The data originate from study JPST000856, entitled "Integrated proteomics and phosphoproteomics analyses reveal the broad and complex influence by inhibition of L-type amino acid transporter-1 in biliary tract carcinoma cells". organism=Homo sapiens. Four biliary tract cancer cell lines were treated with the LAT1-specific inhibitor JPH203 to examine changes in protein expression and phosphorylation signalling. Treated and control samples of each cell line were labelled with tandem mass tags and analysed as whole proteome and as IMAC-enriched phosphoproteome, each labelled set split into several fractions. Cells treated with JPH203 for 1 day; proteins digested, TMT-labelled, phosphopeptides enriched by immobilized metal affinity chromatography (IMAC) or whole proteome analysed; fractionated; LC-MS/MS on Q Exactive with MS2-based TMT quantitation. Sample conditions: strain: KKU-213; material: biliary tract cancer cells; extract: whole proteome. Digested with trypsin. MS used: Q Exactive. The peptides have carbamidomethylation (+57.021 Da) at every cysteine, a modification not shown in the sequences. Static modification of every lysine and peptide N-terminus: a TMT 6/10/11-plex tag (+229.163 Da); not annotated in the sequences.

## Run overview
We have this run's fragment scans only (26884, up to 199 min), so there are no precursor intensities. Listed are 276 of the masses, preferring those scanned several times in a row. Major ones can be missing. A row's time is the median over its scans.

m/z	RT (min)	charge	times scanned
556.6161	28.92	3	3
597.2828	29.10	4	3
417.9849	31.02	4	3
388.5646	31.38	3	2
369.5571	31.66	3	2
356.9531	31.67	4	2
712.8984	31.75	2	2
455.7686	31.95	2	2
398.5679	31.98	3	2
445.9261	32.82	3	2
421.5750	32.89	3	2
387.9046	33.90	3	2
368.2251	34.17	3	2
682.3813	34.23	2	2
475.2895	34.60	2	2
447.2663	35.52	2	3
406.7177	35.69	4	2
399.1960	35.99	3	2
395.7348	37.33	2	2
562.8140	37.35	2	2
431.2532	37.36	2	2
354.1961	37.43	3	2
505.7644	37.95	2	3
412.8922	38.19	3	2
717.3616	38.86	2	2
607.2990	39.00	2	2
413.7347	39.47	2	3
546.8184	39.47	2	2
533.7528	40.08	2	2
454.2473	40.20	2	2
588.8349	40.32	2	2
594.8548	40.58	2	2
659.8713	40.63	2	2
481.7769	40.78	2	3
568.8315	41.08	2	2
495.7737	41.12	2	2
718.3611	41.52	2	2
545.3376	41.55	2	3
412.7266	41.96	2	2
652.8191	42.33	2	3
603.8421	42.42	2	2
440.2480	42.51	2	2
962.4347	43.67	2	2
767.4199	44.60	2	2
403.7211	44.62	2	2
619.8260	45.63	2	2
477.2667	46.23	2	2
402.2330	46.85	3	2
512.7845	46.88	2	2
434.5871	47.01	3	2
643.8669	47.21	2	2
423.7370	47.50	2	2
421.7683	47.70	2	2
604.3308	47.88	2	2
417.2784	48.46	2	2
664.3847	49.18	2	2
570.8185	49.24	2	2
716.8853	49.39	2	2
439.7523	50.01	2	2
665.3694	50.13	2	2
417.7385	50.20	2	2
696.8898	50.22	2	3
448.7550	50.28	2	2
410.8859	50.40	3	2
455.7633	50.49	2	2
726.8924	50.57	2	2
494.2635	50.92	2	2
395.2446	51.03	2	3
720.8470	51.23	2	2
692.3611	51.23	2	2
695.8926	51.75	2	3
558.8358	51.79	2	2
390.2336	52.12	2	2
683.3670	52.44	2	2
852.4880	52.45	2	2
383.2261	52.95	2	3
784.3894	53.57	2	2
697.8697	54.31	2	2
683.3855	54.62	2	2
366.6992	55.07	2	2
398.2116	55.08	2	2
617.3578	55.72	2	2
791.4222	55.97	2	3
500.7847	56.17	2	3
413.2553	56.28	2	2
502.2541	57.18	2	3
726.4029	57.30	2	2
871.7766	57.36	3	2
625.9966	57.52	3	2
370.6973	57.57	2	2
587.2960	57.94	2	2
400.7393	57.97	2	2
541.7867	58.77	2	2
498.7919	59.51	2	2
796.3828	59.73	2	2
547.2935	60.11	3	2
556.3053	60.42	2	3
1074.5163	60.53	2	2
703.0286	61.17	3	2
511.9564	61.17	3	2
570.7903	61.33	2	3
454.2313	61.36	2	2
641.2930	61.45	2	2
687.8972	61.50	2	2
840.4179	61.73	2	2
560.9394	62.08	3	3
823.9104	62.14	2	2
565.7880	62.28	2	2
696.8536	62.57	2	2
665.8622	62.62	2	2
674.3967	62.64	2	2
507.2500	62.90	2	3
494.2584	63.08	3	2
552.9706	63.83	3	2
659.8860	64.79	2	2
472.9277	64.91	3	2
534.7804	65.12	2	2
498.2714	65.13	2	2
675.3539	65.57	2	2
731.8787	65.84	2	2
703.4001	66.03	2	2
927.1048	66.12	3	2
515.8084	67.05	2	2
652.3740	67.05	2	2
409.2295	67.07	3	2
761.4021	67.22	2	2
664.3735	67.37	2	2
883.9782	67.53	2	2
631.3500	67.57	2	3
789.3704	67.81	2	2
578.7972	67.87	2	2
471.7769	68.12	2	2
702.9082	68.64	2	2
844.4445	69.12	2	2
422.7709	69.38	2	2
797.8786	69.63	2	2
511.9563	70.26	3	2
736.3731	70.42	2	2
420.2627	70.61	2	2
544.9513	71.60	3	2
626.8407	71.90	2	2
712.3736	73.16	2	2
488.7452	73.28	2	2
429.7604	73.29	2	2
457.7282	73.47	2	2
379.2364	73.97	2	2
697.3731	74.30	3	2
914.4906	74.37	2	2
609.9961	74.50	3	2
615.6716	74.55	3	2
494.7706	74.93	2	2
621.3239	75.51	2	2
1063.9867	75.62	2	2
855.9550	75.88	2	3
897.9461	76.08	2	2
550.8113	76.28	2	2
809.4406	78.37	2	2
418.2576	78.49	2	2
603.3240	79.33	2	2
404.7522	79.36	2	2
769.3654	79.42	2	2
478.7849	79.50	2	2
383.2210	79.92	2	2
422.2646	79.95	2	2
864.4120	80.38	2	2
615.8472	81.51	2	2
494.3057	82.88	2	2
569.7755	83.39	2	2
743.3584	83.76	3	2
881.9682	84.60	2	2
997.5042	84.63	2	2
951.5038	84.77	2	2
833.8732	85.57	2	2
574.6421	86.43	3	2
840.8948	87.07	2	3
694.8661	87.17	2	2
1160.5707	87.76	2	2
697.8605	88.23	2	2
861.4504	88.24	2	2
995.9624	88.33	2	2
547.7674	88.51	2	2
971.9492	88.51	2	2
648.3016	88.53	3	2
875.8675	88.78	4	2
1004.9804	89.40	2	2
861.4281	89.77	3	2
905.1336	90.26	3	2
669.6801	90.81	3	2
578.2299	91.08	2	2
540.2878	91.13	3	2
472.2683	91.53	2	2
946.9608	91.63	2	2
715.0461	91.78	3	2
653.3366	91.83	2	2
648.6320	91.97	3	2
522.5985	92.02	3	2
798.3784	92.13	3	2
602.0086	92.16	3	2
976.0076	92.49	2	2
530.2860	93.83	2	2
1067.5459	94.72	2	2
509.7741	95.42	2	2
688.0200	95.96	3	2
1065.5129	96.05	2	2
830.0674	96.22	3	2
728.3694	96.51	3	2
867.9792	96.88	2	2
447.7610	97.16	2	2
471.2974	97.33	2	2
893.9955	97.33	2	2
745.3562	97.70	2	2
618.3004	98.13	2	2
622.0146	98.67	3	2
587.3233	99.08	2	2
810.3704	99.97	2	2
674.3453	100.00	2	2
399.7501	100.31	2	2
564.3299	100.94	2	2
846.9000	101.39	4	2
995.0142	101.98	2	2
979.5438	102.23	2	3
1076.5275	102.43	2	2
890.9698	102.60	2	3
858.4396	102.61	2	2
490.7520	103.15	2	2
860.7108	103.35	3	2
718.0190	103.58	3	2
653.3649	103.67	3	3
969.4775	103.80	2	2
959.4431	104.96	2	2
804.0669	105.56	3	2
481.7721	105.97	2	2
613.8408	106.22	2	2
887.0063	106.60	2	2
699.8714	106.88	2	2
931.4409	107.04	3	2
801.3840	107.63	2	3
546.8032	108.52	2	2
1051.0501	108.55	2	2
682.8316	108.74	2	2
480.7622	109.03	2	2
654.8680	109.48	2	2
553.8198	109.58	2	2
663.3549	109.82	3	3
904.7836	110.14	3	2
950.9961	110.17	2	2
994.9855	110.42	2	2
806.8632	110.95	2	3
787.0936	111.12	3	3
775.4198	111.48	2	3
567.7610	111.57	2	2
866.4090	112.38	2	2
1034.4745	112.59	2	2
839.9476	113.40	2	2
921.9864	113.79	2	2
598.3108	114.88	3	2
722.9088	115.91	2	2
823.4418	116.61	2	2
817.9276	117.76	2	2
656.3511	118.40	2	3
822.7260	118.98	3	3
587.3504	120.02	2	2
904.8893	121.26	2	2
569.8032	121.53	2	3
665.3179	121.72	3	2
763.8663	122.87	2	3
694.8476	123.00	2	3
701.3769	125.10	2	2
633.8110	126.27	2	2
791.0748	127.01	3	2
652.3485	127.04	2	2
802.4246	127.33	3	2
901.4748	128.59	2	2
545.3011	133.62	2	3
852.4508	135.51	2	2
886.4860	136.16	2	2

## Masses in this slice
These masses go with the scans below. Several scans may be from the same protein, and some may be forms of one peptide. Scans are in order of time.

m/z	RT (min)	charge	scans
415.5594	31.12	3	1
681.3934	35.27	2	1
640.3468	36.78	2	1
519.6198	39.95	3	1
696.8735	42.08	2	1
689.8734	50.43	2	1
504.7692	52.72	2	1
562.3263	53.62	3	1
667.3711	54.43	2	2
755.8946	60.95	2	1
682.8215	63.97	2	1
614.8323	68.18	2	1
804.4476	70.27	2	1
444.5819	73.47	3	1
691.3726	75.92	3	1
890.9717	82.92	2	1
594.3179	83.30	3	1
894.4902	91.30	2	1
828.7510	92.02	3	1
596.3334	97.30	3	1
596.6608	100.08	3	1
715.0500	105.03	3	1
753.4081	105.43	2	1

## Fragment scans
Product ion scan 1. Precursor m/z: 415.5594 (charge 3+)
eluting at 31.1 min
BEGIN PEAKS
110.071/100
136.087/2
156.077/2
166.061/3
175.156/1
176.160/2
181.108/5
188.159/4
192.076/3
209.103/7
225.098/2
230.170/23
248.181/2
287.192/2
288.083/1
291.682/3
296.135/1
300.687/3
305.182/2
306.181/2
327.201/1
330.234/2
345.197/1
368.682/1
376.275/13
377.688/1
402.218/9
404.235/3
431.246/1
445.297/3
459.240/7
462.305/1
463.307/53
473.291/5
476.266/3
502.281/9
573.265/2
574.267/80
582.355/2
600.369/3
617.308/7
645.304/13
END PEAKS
Ion assignments: 376.275 y1, 463.307 y2, 600.369 y3, 300.687 y3^2, 287.192 b1, 402.218 b2, 459.240 b3, 574.267 b4, 645.304 b5, 445.297 y2-H2O, 582.355 y3-H2O, 291.682 y3-H2O^2, 327.201 y4-H2O^2, 431.246 a3, 617.308 a5, 181.108 AH-CO internal, 209.103 AH internal, 225.098 HS internal, 288.083 DGN(+0.98) internal, 296.135 AHS internal, 110.071 immonium H, 230.170 tag ion
ID: GDGN(+0.98)AHSK
Chance of being right: 99%
Protein: Pumilio homolog 3 (PUM3, Q15397)

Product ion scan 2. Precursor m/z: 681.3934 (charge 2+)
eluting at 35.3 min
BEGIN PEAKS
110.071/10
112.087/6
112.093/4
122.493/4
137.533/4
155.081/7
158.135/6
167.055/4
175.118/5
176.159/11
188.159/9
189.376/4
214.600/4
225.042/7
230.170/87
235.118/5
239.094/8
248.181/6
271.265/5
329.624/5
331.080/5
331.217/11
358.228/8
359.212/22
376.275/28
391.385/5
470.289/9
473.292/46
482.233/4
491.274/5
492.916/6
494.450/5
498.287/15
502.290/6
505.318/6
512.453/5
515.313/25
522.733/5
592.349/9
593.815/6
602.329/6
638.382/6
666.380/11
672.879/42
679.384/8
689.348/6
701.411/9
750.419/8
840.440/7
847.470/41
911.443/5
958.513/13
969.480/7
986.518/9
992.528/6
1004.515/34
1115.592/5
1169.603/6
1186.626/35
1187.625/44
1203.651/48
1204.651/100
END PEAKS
Ion assignments: 376.275 y1, 505.318 y2, 592.349 y3, 679.384 y4, 750.419 y5, 847.470 y6, 502.290 y7^2, 359.212 b1, 515.313 b2, 986.518 b7, 498.287 b2-NH3, 666.380 b4-NH3, 840.440 b6-NH3, 969.480 b7-NH3, 331.217 a1, 958.513 a7, 672.879 parent-NH3^2, 112.087 immonium R-NH3, 230.170 tag ion
ID: ERPASSEK
Chance of being right: 99%
Protein: Death-inducer obliterator 1 (DIDO1, Q9BTC0)

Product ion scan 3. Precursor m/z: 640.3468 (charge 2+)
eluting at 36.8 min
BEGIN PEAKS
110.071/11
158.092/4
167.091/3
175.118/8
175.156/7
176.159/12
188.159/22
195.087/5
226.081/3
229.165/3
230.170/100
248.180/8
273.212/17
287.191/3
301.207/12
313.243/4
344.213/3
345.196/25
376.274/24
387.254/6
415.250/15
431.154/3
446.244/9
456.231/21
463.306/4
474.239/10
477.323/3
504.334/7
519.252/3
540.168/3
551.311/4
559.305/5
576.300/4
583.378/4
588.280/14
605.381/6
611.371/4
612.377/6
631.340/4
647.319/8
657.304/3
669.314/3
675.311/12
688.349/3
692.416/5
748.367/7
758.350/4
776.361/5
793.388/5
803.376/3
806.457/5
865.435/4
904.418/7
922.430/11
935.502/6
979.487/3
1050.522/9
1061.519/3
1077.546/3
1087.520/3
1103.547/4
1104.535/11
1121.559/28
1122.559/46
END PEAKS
Ion assignments: 376.274 y1, 504.334 y2, 605.381 y3, 692.416 y4, 806.457 y5, 935.502 y6, 345.196 b1, 474.239 b2, 588.280 b3, 675.311 b4, 776.361 b5, 904.418 b6, 456.231 b2-H2O, 657.304 b4-H2O, 758.350 b5-H2O, 446.244 a2, 647.319 a4, 748.367 a5, 631.340 parent-H2O^2, 230.170 tag ion
ID: DENSTQK
Chance of being right: 99%
Protein: WD repeat-containing protein 3 (WDR3, Q9UNX4)

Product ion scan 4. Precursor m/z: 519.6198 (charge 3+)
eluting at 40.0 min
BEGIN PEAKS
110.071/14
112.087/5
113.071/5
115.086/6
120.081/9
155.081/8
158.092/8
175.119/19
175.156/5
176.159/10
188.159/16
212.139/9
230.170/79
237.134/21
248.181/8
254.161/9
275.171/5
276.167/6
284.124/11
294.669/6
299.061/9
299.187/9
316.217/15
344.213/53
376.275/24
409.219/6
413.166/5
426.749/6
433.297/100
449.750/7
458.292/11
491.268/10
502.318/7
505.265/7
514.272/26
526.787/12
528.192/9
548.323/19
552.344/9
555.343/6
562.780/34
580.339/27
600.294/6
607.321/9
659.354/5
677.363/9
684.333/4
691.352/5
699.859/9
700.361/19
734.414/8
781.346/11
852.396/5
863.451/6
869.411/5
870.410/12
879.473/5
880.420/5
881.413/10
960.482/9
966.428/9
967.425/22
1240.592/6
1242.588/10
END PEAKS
Ion assignments: 376.275 y1, 433.297 y2, 548.323 y3, 677.363 y4, 960.482 y7, 607.321 y9^2, 344.213 b1, 299.187 b3^2, 505.265 b7^2, 562.780 b8^2, 659.354 y4-H2O, 580.339 b3-NH3, 734.414 b5-NH3, 863.451 b6-NH3, 316.217 a1, 284.124 PGE internal, 413.166 PGEE internal, 528.192 PGEEN(+0.98) internal, 112.087 immonium R-NH3, 230.170 tag ion
ID: NPRPGEEN(+0.98)GK
Chance of being right: 99%
Protein: Guanylate kinase (GUK1, Q16774)

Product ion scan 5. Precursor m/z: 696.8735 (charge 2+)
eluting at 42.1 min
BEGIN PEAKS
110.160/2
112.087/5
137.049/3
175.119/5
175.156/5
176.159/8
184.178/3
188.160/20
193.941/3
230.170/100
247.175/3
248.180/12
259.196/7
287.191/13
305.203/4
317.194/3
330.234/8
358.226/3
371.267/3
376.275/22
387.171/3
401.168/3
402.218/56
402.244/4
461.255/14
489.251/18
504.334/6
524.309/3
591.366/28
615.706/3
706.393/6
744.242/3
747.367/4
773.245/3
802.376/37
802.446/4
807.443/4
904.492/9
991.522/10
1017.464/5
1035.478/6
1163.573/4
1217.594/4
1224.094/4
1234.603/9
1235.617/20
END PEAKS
Ion assignments: 376.275 y1, 504.334 y2, 591.366 y3, 706.393 y4, 807.443 y5, 904.492 y6, 991.522 y7, 287.191 b1, 402.218 b2, 489.251 b3, 802.376 b6, 1017.464 b8, 259.196 a1, 461.255 a3, 401.168 DSPT internal, 230.170 tag ion
ID: GDSPTDSQK
Chance of being right: 99%
Protein: Succinate dehydrogenase assembly factor 2, mitochondrial (SDHAF2, Q9NX18)

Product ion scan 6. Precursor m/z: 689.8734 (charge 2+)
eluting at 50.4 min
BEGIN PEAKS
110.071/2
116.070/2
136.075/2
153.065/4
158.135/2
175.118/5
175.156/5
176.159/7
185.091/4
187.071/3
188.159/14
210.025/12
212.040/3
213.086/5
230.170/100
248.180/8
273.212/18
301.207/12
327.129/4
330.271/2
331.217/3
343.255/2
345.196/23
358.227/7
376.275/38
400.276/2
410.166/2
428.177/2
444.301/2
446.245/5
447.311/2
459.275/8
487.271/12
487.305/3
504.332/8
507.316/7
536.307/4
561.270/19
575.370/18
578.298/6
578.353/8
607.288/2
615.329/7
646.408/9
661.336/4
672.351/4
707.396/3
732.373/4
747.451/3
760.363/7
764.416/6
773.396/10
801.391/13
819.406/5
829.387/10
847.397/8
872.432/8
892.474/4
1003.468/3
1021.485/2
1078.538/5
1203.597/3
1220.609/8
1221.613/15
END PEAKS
Ion assignments: 376.275 y1, 507.316 y2, 578.353 y3, 707.396 y4, 764.416 y5, 892.474 y6, 1078.538 y8, 301.207 b1, 358.227 b2, 487.271 b3, 615.329 b4, 672.351 b5, 801.391 b6, 872.432 b7, 1003.468 b8, 345.196 y4-H2O^2, 273.212 a1, 459.275 a3, 773.396 a6, 230.170 tag ion
ID: AGEQGEAMK
Chance of being right: 99%
Protein: Protein PRRC2B (PRRC2B, Q5JSZ5)

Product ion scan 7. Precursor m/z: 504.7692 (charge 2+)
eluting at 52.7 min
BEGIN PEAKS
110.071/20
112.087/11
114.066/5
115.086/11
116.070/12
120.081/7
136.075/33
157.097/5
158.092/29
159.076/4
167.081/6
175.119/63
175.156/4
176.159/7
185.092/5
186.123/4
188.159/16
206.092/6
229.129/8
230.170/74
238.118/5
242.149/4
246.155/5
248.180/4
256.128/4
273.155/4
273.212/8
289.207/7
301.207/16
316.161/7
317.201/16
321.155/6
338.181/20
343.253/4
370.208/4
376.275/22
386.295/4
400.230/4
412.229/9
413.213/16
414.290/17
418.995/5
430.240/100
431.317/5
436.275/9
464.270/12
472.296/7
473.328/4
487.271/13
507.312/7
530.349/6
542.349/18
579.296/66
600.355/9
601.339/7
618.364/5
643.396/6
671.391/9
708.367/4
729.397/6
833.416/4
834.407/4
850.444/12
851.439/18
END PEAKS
Ion assignments: 175.119 y1, 246.155 y2, 430.240 y4, 317.201 b1, 464.270 b2, 579.296 b3, 158.092 y1-NH3, 229.129 y2-NH3, 316.161 y3-NH3, 412.229 y4-H2O, 413.213 y4-NH3, 289.207 a1, 436.275 a2, 157.097 PS-CO internal, 159.076 SA internal, 167.081 PS-H2O internal, 185.092 PS internal, 238.118 PSA-H2O internal, 256.128 PSA internal, 112.087 immonium R-NH3, 120.081 immonium F, 230.170 tag ion
ID: SFDPSAR
Chance of being right: 95%
Protein: Death-inducer obliterator 1 (DIDO1, Q9BTC0)

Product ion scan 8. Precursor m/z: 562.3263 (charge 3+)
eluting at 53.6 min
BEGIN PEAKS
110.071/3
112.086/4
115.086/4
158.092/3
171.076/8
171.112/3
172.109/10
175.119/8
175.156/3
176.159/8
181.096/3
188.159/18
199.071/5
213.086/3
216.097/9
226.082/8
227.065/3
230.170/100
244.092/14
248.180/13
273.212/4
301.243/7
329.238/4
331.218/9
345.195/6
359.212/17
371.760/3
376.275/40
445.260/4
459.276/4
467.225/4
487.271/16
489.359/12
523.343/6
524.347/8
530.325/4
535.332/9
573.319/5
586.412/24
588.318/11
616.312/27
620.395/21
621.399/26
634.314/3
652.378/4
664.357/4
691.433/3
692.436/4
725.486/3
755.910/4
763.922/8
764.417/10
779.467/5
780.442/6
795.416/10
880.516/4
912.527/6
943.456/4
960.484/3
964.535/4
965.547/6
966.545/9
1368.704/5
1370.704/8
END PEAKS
Ion assignments: 376.275 y1, 489.359 y2, 586.412 y3, 371.760 y4^2, 535.332 y7^2, 359.212 b1, 487.271 b2, 616.312 b3, 943.456 b6, 725.486 y4-NH3, 331.218 a1, 459.276 a2, 588.318 a3, 112.086 immonium R-NH3, 230.170 tag ion
ID: EQEPTERPLK
Chance of being right: 99%
Protein: Death-inducer obliterator 1 (DIDO1, Q9BTC0)

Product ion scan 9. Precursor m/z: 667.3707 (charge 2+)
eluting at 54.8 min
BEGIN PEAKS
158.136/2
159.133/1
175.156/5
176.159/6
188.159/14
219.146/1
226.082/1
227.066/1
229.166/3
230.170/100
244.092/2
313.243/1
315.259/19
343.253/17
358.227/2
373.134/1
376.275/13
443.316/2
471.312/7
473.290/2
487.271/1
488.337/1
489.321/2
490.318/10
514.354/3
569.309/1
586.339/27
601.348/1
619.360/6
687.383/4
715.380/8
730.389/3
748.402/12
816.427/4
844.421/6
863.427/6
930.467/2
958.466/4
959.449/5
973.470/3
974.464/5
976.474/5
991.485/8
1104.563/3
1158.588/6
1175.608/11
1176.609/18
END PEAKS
Ion assignments: 376.275 y1, 490.318 y2, 619.360 y3, 748.402 y4, 863.427 y5, 991.485 y6, 343.253 b1, 471.312 b2, 586.339 b3, 715.380 b4, 844.421 b5, 958.466 b6, 473.290 y2-NH3, 601.348 y3-H2O, 730.389 y4-H2O, 973.470 y6-H2O, 974.464 y6-NH3, 569.309 b3-NH3, 315.259 a1, 443.316 a2, 687.383 a4, 816.427 a5, 930.467 a6, 244.092 QD internal, 373.134 QDE internal, 230.170 tag ion
ID: IQDEENK
Chance of being right: 99%
Protein: ERO1-like protein alpha (ERO1A, Q96HE7)

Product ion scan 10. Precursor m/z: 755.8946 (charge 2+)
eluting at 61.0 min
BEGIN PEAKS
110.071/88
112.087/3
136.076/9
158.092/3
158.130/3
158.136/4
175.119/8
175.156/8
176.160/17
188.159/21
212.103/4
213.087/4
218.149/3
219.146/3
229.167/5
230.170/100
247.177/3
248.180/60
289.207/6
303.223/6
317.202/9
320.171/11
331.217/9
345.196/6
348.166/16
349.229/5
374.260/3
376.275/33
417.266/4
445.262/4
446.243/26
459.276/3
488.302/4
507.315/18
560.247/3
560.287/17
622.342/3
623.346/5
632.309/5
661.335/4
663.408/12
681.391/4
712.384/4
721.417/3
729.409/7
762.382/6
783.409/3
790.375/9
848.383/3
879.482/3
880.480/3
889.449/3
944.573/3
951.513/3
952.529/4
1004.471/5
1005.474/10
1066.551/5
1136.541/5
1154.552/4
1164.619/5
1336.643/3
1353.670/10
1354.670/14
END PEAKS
Ion assignments: 376.275 y1, 507.315 y2, 622.342 y3, 721.417 y4, 317.202 b1, 445.262 b2, 560.287 b3, 661.335 b4, 790.375 b5, 889.449 b6, 1004.471 b7, 289.207 a1, 417.266 a2, 762.382 a5, 230.170 tag ion
ID: SQDTEVDMK
Chance of being right: 99%
Protein: Amino acid transporter heavy chain SLC3A2 (SLC3A2, P08195)

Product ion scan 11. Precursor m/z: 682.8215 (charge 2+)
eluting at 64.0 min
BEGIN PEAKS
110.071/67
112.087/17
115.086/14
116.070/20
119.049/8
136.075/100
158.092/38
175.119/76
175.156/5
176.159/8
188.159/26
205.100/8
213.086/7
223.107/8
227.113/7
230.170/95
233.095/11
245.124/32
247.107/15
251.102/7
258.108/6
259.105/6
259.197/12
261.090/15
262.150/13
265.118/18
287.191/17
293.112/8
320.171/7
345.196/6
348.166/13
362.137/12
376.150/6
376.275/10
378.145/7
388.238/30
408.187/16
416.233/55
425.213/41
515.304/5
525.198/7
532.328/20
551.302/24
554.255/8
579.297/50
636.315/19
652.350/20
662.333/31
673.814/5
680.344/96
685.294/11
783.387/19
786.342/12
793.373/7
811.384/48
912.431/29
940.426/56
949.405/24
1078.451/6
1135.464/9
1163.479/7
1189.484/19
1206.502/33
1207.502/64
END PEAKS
Ion assignments: 175.119 y1, 262.150 y2, 425.213 y3, 554.255 y4, 685.294 y5, 786.342 y6, 949.405 y7, 1078.451 y8, 287.191 b1, 416.233 b2, 579.297 b3, 680.344 b4, 811.384 b5, 940.426 b6, 158.092 y1-NH3, 245.124 y2-NH3, 408.187 y3-NH3, 662.333 b4-H2O, 793.373 b5-H2O, 259.197 a1, 388.238 a2, 551.302 a3, 652.350 a4, 783.387 a5, 912.431 a6, 673.814 parent-H2O^2, 205.100 TM-CO internal, 223.107 YS-CO internal, 233.095 TM internal, 247.107 YT-H2O internal, 251.102 YS internal, 261.090 ME internal, 265.118 YT internal, 293.112 EY internal, 362.137 TME internal, 525.198 EYTM internal, 112.087 immonium R-NH3, 136.075 immonium Y, 230.170 tag ion
ID: GEYTMEYSR
Chance of being right: 99%
Protein: Elongation factor G, mitochondrial (GFM1, Q96RP9)

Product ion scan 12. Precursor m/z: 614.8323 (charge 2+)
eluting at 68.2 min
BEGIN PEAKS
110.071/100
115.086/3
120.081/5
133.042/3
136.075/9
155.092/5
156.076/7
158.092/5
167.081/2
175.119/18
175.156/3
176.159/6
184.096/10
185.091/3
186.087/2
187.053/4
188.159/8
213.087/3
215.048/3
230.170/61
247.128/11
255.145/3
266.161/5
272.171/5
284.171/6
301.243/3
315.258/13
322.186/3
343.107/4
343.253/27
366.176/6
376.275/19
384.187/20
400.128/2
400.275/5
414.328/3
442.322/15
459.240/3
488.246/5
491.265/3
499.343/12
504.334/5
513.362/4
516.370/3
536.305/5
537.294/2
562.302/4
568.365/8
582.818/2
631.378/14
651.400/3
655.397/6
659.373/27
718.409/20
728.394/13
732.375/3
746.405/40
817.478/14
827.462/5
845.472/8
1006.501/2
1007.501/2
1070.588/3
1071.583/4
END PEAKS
Ion assignments: no assignments
ID: unidentified

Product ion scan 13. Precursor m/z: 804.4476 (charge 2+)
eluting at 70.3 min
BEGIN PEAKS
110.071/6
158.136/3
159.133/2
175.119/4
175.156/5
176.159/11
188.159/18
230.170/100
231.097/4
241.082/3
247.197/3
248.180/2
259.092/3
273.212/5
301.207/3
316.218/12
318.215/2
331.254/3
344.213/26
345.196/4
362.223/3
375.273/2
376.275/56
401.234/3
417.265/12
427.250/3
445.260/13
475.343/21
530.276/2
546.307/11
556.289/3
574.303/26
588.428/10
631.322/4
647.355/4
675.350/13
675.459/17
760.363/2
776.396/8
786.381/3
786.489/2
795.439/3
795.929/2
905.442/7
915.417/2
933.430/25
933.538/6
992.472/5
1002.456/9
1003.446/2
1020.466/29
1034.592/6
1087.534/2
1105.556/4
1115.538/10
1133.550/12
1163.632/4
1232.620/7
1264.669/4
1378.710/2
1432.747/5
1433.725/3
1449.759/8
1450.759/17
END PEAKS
Ion assignments: 376.275 y1, 475.343 y2, 588.428 y3, 675.459 y4, 933.538 y6, 1034.592 y7, 1163.632 y8, 1264.669 y9, 344.213 b1, 445.260 b2, 574.303 b3, 675.350 b4, 933.430 b6, 1020.466 b7, 1133.550 b8, 1232.620 b9, 786.489 y5-H2O, 427.250 b2-H2O, 556.289 b3-H2O, 786.381 b5-H2O, 915.417 b6-H2O, 1002.456 b7-H2O, 1003.446 b7-NH3, 1115.538 b8-H2O, 316.218 a1, 417.265 a2, 546.307 a3, 647.355 a4, 905.442 a6, 992.472 a7, 1105.556 a8, 795.439 parent-H2O^2, 795.929 parent-NH3^2, 231.097 TE internal, 241.082 EE-H2O internal, 259.092 EE internal, 230.170 tag ion
ID: NTETEESLVK
Chance of being right: 99%
Protein: Guanylate kinase (GUK1, Q16774)

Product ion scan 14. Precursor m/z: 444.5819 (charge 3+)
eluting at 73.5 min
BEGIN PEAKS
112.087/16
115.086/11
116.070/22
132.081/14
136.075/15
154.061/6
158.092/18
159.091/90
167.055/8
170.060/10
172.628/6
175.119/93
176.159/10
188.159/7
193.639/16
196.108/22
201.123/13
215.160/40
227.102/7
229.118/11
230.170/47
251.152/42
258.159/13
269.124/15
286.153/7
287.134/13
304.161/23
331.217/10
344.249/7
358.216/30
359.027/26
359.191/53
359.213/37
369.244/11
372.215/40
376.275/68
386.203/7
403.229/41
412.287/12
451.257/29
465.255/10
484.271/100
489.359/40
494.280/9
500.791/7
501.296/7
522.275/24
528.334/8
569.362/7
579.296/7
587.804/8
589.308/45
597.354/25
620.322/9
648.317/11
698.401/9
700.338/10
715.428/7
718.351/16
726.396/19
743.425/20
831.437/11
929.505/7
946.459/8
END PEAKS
Ion assignments: 175.119 y1, 304.161 y2, 403.229 y3, 589.308 y4, 718.351 y5, 831.437 y6, 946.459 y7, 193.639 b1^2, 501.296 b2, 251.152 b2^2, 743.425 b4, 372.215 b4^2, 929.505 b5, 465.255 b5^2, 158.092 y1-NH3, 286.153 y2-H2O, 287.134 y2-NH3, 386.203 y3-NH3, 700.338 y5-H2O, 484.271 b2-NH3, 597.354 b3-NH3, 726.396 b4-NH3, 715.428 a4, 201.123 DL-CO internal, 229.118 DL internal, 112.087 immonium R-NH3, 159.091 immonium W, 230.170 tag ion
ID: RDLEWVER
Chance of being right: 99%
Protein: Probable rRNA-processing protein EBP2 (EBNA1BP2, Q99848)

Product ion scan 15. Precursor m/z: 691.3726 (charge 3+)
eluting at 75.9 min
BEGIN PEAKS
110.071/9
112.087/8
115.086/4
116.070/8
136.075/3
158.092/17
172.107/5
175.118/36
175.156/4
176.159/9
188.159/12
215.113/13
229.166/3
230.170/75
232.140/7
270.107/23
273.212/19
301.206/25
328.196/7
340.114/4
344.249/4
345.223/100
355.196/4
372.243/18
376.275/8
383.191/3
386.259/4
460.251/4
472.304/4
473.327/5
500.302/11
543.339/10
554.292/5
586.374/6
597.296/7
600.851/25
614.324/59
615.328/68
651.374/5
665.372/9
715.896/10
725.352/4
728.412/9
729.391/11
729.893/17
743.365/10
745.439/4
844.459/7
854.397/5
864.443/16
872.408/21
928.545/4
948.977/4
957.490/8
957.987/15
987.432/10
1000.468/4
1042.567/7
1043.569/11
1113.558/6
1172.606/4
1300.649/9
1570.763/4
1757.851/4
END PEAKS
Ion assignments: 175.118 y1, 232.140 y2, 345.223 y3, 460.251 y4, 614.324 y6, 743.365 y7, 872.408 y8, 987.432 y9, 729.391 y11^2, 301.206 b1, 372.243 b2, 500.302 b3, 615.328 b4, 728.412 b5, 543.339 b6^2, 600.851 b7^2, 665.372 b8^2, 729.893 b9^2, 864.443 b12^2, 158.092 y1-NH3, 215.113 y2-NH3, 328.196 y3-NH3, 597.296 y6-NH3, 725.352 y7-H2O, 854.397 y8-H2O, 273.212 a1, 344.249 a2, 472.304 a3, 270.107 PGD internal, 383.191 PGDL internal, 586.374 DIK internal, 112.087 immonium R-NH3, 230.170 tag ion
ID: AAQDIKDEEPGDLGR
Chance of being right: 99%
Protein: Death-inducer obliterator 1 (DIDO1, Q9BTC0)

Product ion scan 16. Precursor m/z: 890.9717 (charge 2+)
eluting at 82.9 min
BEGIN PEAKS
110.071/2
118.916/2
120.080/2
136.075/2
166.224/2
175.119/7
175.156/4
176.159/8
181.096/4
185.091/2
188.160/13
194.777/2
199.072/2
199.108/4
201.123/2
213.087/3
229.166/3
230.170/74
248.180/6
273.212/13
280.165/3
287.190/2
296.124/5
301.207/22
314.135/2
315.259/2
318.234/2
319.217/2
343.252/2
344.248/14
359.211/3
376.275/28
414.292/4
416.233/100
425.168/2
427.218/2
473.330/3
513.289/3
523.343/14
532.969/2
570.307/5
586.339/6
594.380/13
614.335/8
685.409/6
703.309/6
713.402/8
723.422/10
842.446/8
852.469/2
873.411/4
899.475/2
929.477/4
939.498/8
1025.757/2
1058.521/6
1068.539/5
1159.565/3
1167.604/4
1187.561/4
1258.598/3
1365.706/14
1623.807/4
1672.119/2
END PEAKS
Ion assignments: 376.275 y1, 523.343 y2, 594.380 y3, 723.422 y4, 852.469 y5, 939.498 y6, 1068.539 y7, 1167.604 y8, 1365.706 y10, 301.207 b1, 416.233 b2, 513.289 b3, 614.335 b4, 713.402 b5, 842.446 b6, 929.477 b7, 1058.521 b8, 1187.561 b9, 1258.598 b10, 273.212 a1, 586.339 a4, 685.409 a5, 1159.565 a9, 181.096 PT-H2O internal, 185.091 DP-CO internal, 199.108 PT internal, 201.123 TV internal, 213.087 DP internal, 296.124 DPT-H2O internal, 314.135 DPT internal, 427.218 PTVE internal, 120.080 immonium F, 230.170 tag ion
ID: ADPTVESEEAFK
Chance of being right: 99%
Protein: Mortality factor 4-like protein 2 (MORF4L2, Q15014)

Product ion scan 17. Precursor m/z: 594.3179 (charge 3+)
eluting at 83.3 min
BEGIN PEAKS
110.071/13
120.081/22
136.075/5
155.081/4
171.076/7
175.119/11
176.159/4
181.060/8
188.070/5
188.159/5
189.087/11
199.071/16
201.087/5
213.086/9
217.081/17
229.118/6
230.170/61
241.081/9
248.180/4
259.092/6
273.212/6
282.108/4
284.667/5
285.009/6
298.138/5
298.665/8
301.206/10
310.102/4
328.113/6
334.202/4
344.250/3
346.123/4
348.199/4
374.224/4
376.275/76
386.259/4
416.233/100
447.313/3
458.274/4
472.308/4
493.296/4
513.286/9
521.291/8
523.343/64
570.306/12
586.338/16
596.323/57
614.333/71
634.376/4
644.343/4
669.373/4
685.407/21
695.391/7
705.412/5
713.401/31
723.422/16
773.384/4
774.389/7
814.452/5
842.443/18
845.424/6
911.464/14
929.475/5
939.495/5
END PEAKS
The same neutral mass as scan 16, at another charge and at about the same time. Shared peaks include scan 16's b4, b5, b6, b7, y1, y2, y4 and y6.
Ion assignments: 376.275 y1, 523.343 y2, 723.422 y4, 939.495 y6, 301.206 b1, 416.233 b2, 513.286 b3, 614.333 b4, 713.401 b5, 842.443 b6, 929.475 b7, 705.412 y4-H2O, 596.323 b4-H2O, 695.391 b5-H2O, 911.464 b7-H2O, 273.212 a1, 586.338 a4, 685.407 a5, 814.452 a6, 189.087 ES-CO internal, 199.071 ES-H2O internal, 201.087 EA internal, 213.086 DP internal, 217.081 ES internal, 229.118 VE internal, 241.081 EE-H2O internal, 259.092 EE internal, 328.113 ESE-H2O internal, 346.123 ESE internal, 120.081 immonium F, 230.170 tag ion
ID: ADPTVESEEAFK
Chance of being right: 99%
Protein: Mortality factor 4-like protein 2 (MORF4L2, Q15014)

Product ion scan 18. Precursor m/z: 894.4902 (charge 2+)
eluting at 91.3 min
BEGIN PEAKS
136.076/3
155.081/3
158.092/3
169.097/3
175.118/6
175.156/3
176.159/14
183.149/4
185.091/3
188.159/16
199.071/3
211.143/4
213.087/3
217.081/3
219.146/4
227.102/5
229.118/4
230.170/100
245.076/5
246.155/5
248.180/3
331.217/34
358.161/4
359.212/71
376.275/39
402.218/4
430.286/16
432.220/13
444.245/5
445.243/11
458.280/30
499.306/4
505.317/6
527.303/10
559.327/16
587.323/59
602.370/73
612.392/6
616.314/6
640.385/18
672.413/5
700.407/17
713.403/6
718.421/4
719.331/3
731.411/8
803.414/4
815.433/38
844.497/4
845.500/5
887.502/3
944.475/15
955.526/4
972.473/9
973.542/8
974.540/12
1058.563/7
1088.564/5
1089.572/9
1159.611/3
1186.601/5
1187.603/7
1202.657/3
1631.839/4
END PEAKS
Ion assignments: 376.275 y1, 505.317 y2, 602.370 y3, 731.411 y4, 844.497 y5, 973.542 y6, 1088.564 y7, 359.212 b1, 458.280 b2, 587.323 b3, 700.407 b4, 815.433 b5, 944.475 b6, 1186.601 b8, 713.403 y4-H2O, 955.526 y6-H2O, 331.217 a1, 430.286 a2, 559.327 a3, 672.413 a4, 217.081 N(+0.98)E-CO internal, 227.102 EP internal, 229.118 VE internal, 245.076 N(+0.98)E internal, 358.161 ELN(+0.98) internal, 230.170 tag ion, 1187.603 b8+i
ID: EVELN(+0.98)ELEPEK
Chance of being right: 99%
Protein: Amino acid transporter heavy chain SLC3A2 (SLC3A2, P08195)

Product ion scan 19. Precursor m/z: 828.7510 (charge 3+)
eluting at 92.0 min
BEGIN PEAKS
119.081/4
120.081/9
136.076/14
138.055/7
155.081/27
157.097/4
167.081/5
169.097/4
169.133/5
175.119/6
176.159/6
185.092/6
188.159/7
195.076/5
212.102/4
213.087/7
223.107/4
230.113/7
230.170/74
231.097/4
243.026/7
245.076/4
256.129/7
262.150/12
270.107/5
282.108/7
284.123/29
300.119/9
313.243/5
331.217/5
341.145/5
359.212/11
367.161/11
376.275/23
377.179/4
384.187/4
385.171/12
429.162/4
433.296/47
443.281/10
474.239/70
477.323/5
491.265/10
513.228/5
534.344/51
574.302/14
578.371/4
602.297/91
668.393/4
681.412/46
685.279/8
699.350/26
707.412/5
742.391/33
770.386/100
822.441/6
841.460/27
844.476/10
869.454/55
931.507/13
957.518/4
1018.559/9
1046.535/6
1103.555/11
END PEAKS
Ion assignments: 376.275 y1, 433.296 y2, 534.344 y3, 681.412 y4, 844.476 y5, 931.507 y6, 1046.535 y7, 1103.555 y8, 359.212 b1, 474.239 b2, 602.297 b3, 699.350 b4, 770.386 b5, 869.454 b6, 331.217 a1, 574.302 a3, 742.391 a5, 841.460 a6, 155.081 PG internal, 169.097 PA internal, 212.102 TQ-H2O internal, 213.087 ET-H2O internal, 230.113 TQ internal, 231.097 ET internal, 284.123 PGE internal, 341.145 DQP internal, 385.171 PGET internal, 513.228 PGETQ internal, 120.081 immonium F, 136.076 immonium Y, 230.170 tag ion
ID: EDQPAVPGETQGDSYFTGK
Chance of being right: 99%
Protein: WD repeat-containing protein 3 (WDR3, Q9UNX4)

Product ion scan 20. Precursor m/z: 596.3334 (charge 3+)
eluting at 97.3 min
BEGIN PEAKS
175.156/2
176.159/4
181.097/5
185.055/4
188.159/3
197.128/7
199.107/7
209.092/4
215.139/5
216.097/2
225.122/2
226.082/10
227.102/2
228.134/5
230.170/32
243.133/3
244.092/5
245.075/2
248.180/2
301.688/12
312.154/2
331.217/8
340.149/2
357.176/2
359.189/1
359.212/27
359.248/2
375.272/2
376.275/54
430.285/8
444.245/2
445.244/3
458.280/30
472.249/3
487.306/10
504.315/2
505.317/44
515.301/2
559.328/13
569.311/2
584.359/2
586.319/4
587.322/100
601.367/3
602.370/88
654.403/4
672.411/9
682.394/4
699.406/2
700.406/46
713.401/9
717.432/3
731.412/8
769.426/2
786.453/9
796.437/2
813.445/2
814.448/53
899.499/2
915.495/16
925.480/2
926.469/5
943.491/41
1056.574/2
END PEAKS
Compared with scan 18, this peptide measures about 0.99 Da lighter. Shared peaks include scan 18's b1, b2, b3, b4, y1, y2, y3 and y4. Shifted by that mass: that scan's b5 to 814.448, b6 to 943.491.
Ion assignments: 376.275 y1, 505.317 y2, 602.370 y3, 301.688 y3^2, 731.412 y4, 359.212 b1, 458.280 b2, 587.322 b3, 700.406 b4, 814.448 b5, 943.491 b6, 1056.574 b7, 359.248 y1-NH3, 487.306 y2-H2O, 584.359 y3-H2O, 713.401 y4-H2O, 569.311 b3-H2O, 682.394 b4-H2O, 796.437 b5-H2O, 925.480 b6-H2O, 926.469 b6-NH3, 331.217 a1, 430.285 a2, 559.328 a3, 672.411 a4, 786.453 a5, 915.495 a6, 199.107 EP-CO internal, 209.092 EP-H2O internal, 215.139 EL-CO internal, 216.097 NE-CO internal, 225.122 EL-H2O internal, 226.082 NE-H2O internal, 227.102 EP internal, 228.134 LN internal, 243.133 EL internal, 244.092 NE internal, 357.176 ELN internal, 230.170 tag ion
ID: EVELNELEPEK
Chance of being right: 99%
Protein: Amino acid transporter heavy chain SLC3A2 (SLC3A2, P08195)

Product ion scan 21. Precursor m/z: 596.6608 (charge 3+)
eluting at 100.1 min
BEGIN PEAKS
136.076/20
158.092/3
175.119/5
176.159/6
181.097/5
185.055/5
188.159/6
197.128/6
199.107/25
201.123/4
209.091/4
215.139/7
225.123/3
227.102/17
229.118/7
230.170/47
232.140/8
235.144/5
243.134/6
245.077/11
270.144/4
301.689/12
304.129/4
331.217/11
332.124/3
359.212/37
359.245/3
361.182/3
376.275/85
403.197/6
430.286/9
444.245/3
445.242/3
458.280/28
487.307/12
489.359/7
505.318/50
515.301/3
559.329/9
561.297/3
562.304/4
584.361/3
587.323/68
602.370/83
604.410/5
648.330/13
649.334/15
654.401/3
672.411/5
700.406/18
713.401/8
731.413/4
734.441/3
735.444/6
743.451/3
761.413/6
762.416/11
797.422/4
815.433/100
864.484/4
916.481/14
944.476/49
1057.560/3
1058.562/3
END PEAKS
The same neutral mass as scan 18, in a different charge state, but 9 min later. Recurring here: that scan's b3, b4, b5, b6, y1, y2, y3 and y4.
Ion assignments: 376.275 y1, 505.318 y2, 602.370 y3, 301.689 y3^2, 731.413 y4, 359.212 b1, 458.280 b2, 587.323 b3, 700.406 b4, 815.433 b5, 944.476 b6, 1057.560 b7, 359.245 y1-NH3, 487.307 y2-H2O, 584.361 y3-H2O, 713.401 y4-H2O, 797.422 b5-H2O, 331.217 a1, 430.286 a2, 559.329 a3, 672.411 a4, 916.481 a6, 199.107 EP-CO internal, 201.123 VE-CO internal, 209.091 EP-H2O internal, 215.139 EL-CO internal, 225.123 EL-H2O internal, 227.102 EP internal, 229.118 VE internal, 243.134 EL internal, 245.077 N(+0.98)E internal, 230.170 tag ion, 1058.562 b7+i
ID: EVELN(+0.98)ELEPEK
Chance of being right: 99%
Protein: Amino acid transporter heavy chain SLC3A2 (SLC3A2, P08195)

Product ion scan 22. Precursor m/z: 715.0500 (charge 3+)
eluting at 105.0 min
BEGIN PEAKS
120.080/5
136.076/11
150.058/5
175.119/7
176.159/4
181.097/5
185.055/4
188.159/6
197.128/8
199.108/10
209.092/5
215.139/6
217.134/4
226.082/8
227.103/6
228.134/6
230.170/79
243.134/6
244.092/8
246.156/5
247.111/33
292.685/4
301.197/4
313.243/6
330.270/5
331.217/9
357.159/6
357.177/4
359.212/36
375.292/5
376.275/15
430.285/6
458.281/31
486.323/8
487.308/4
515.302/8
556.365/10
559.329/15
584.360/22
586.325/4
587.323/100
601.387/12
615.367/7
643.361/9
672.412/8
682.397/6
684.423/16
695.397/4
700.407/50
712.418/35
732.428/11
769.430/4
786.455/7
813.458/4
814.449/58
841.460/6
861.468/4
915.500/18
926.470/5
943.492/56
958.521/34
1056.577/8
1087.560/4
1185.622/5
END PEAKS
Compared with scan 20, this peptide measures about 356.15 Da heavier. Recurring here: that scan's b1, b2, b3, b4, b5, b6 and b7. Shifted by that mass: scan 20's y1 to 732.428 (y4 here), y2 to 861.468 (y5 here), y3 to 958.521 (y6 here), y4 to 1087.560 (y7 here).
Ion assignments: 150.058 y1, 247.111 y2, 732.428 y4, 861.468 y5, 958.521 y6, 1087.560 y7, 359.212 b1, 458.281 b2, 587.323 b3, 700.407 b4, 814.449 b5, 943.492 b6, 1056.577 b7, 1185.622 b8, 357.159 y3-H2O, 682.397 b4-H2O, 926.470 b6-NH3, 331.217 a1, 430.285 a2, 559.329 a3, 672.412 a4, 786.455 a5, 915.500 a6, 199.108 EP-CO internal, 209.092 EP-H2O internal, 215.139 EL-CO internal, 226.082 NE-H2O internal, 227.103 EP internal, 228.134 LN internal, 243.134 EL internal, 244.092 NE internal, 357.177 ELN internal, 486.323 KQ internal, 487.308 EK internal, 584.360 PEK internal, 615.367 EKQ internal, 712.418 PEKQ internal, 230.170 tag ion
ID: EVELNELEPEKQPM
Chance of being right: 99%
Protein: Amino acid transporter heavy chain SLC3A2 (SLC3A2, P08195)

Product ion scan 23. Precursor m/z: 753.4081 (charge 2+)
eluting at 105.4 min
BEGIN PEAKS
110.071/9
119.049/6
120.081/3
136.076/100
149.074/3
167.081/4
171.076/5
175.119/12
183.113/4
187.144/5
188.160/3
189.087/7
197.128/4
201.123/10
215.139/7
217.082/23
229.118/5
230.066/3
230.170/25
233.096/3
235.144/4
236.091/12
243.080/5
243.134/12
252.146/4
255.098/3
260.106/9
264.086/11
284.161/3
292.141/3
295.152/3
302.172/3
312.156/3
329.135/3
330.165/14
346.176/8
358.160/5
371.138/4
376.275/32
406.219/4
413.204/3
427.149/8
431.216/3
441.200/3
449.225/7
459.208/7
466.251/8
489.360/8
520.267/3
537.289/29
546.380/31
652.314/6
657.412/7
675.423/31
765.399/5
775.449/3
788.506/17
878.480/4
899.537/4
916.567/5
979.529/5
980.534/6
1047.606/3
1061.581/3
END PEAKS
Ion assignments: no assignments
ID: unassigned

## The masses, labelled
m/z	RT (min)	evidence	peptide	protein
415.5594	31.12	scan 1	GDGN(+0.98)AHSK	PUM3
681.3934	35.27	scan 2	ERPASSEK	DIDO1
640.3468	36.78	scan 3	DENSTQK	WDR3
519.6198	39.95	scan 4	NPRPGEEN(+0.98)GK	GUK1
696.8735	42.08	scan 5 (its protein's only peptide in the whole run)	GDSPTDSQK	SDHAF2 (rests on one peptide)
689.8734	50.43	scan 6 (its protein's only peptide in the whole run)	AGEQGEAMK	PRRC2B (rests on one peptide)
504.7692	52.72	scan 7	SFDPSAR	DIDO1
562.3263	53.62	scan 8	EQEPTERPLK	DIDO1
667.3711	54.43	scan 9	IQDEENK	ERO1A
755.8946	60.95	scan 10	SQDTEVDMK	SLC3A2
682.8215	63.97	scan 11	GEYTMEYSR	GFM1
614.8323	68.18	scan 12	not assigned	-
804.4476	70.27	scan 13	NTETEESLVK	GUK1
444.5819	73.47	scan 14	RDLEWVER	EBNA1BP2
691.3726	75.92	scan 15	AAQDIKDEEPGDLGR	DIDO1
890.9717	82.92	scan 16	ADPTVESEEAFK	MORF4L2
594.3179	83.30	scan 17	ADPTVESEEAFK	MORF4L2
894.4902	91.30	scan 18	EVELN(+0.98)ELEPEK	SLC3A2
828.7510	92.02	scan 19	EDQPAVPGETQGDSYFTGK	WDR3
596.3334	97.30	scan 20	EVELNELEPEK	SLC3A2
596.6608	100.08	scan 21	EVELN(+0.98)ELEPEK	SLC3A2
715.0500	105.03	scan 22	EVELNELEPEKQPM	SLC3A2
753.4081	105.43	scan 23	not assigned	-

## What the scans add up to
- Scans 2, 7, 8 and 15: 4 peptides of Death-inducer obliterator 1 (DIDO1, Q9BTC0). These scans cover residues 134-141, 173-182, 242-256 and 1327-1333 of its 2240 residues.
- Scans 3 and 19: 2 peptides of WD repeat-containing protein 3 (WDR3, Q9UNX4). These scans cover residues 530-536 and 730-748 of its 943 residues.
- Scans 4 and 13: 2 peptides of Guanylate kinase (GUK1, Q16774). These scans cover residues 42-51 and 138-147 of its 197 residues.
- Scans 10, 18, 20, 21 and 22: 3 peptides of Amino acid transporter heavy chain SLC3A2 (SLC3A2, P08195). These scans cover residues 103-125 of its 630 residues.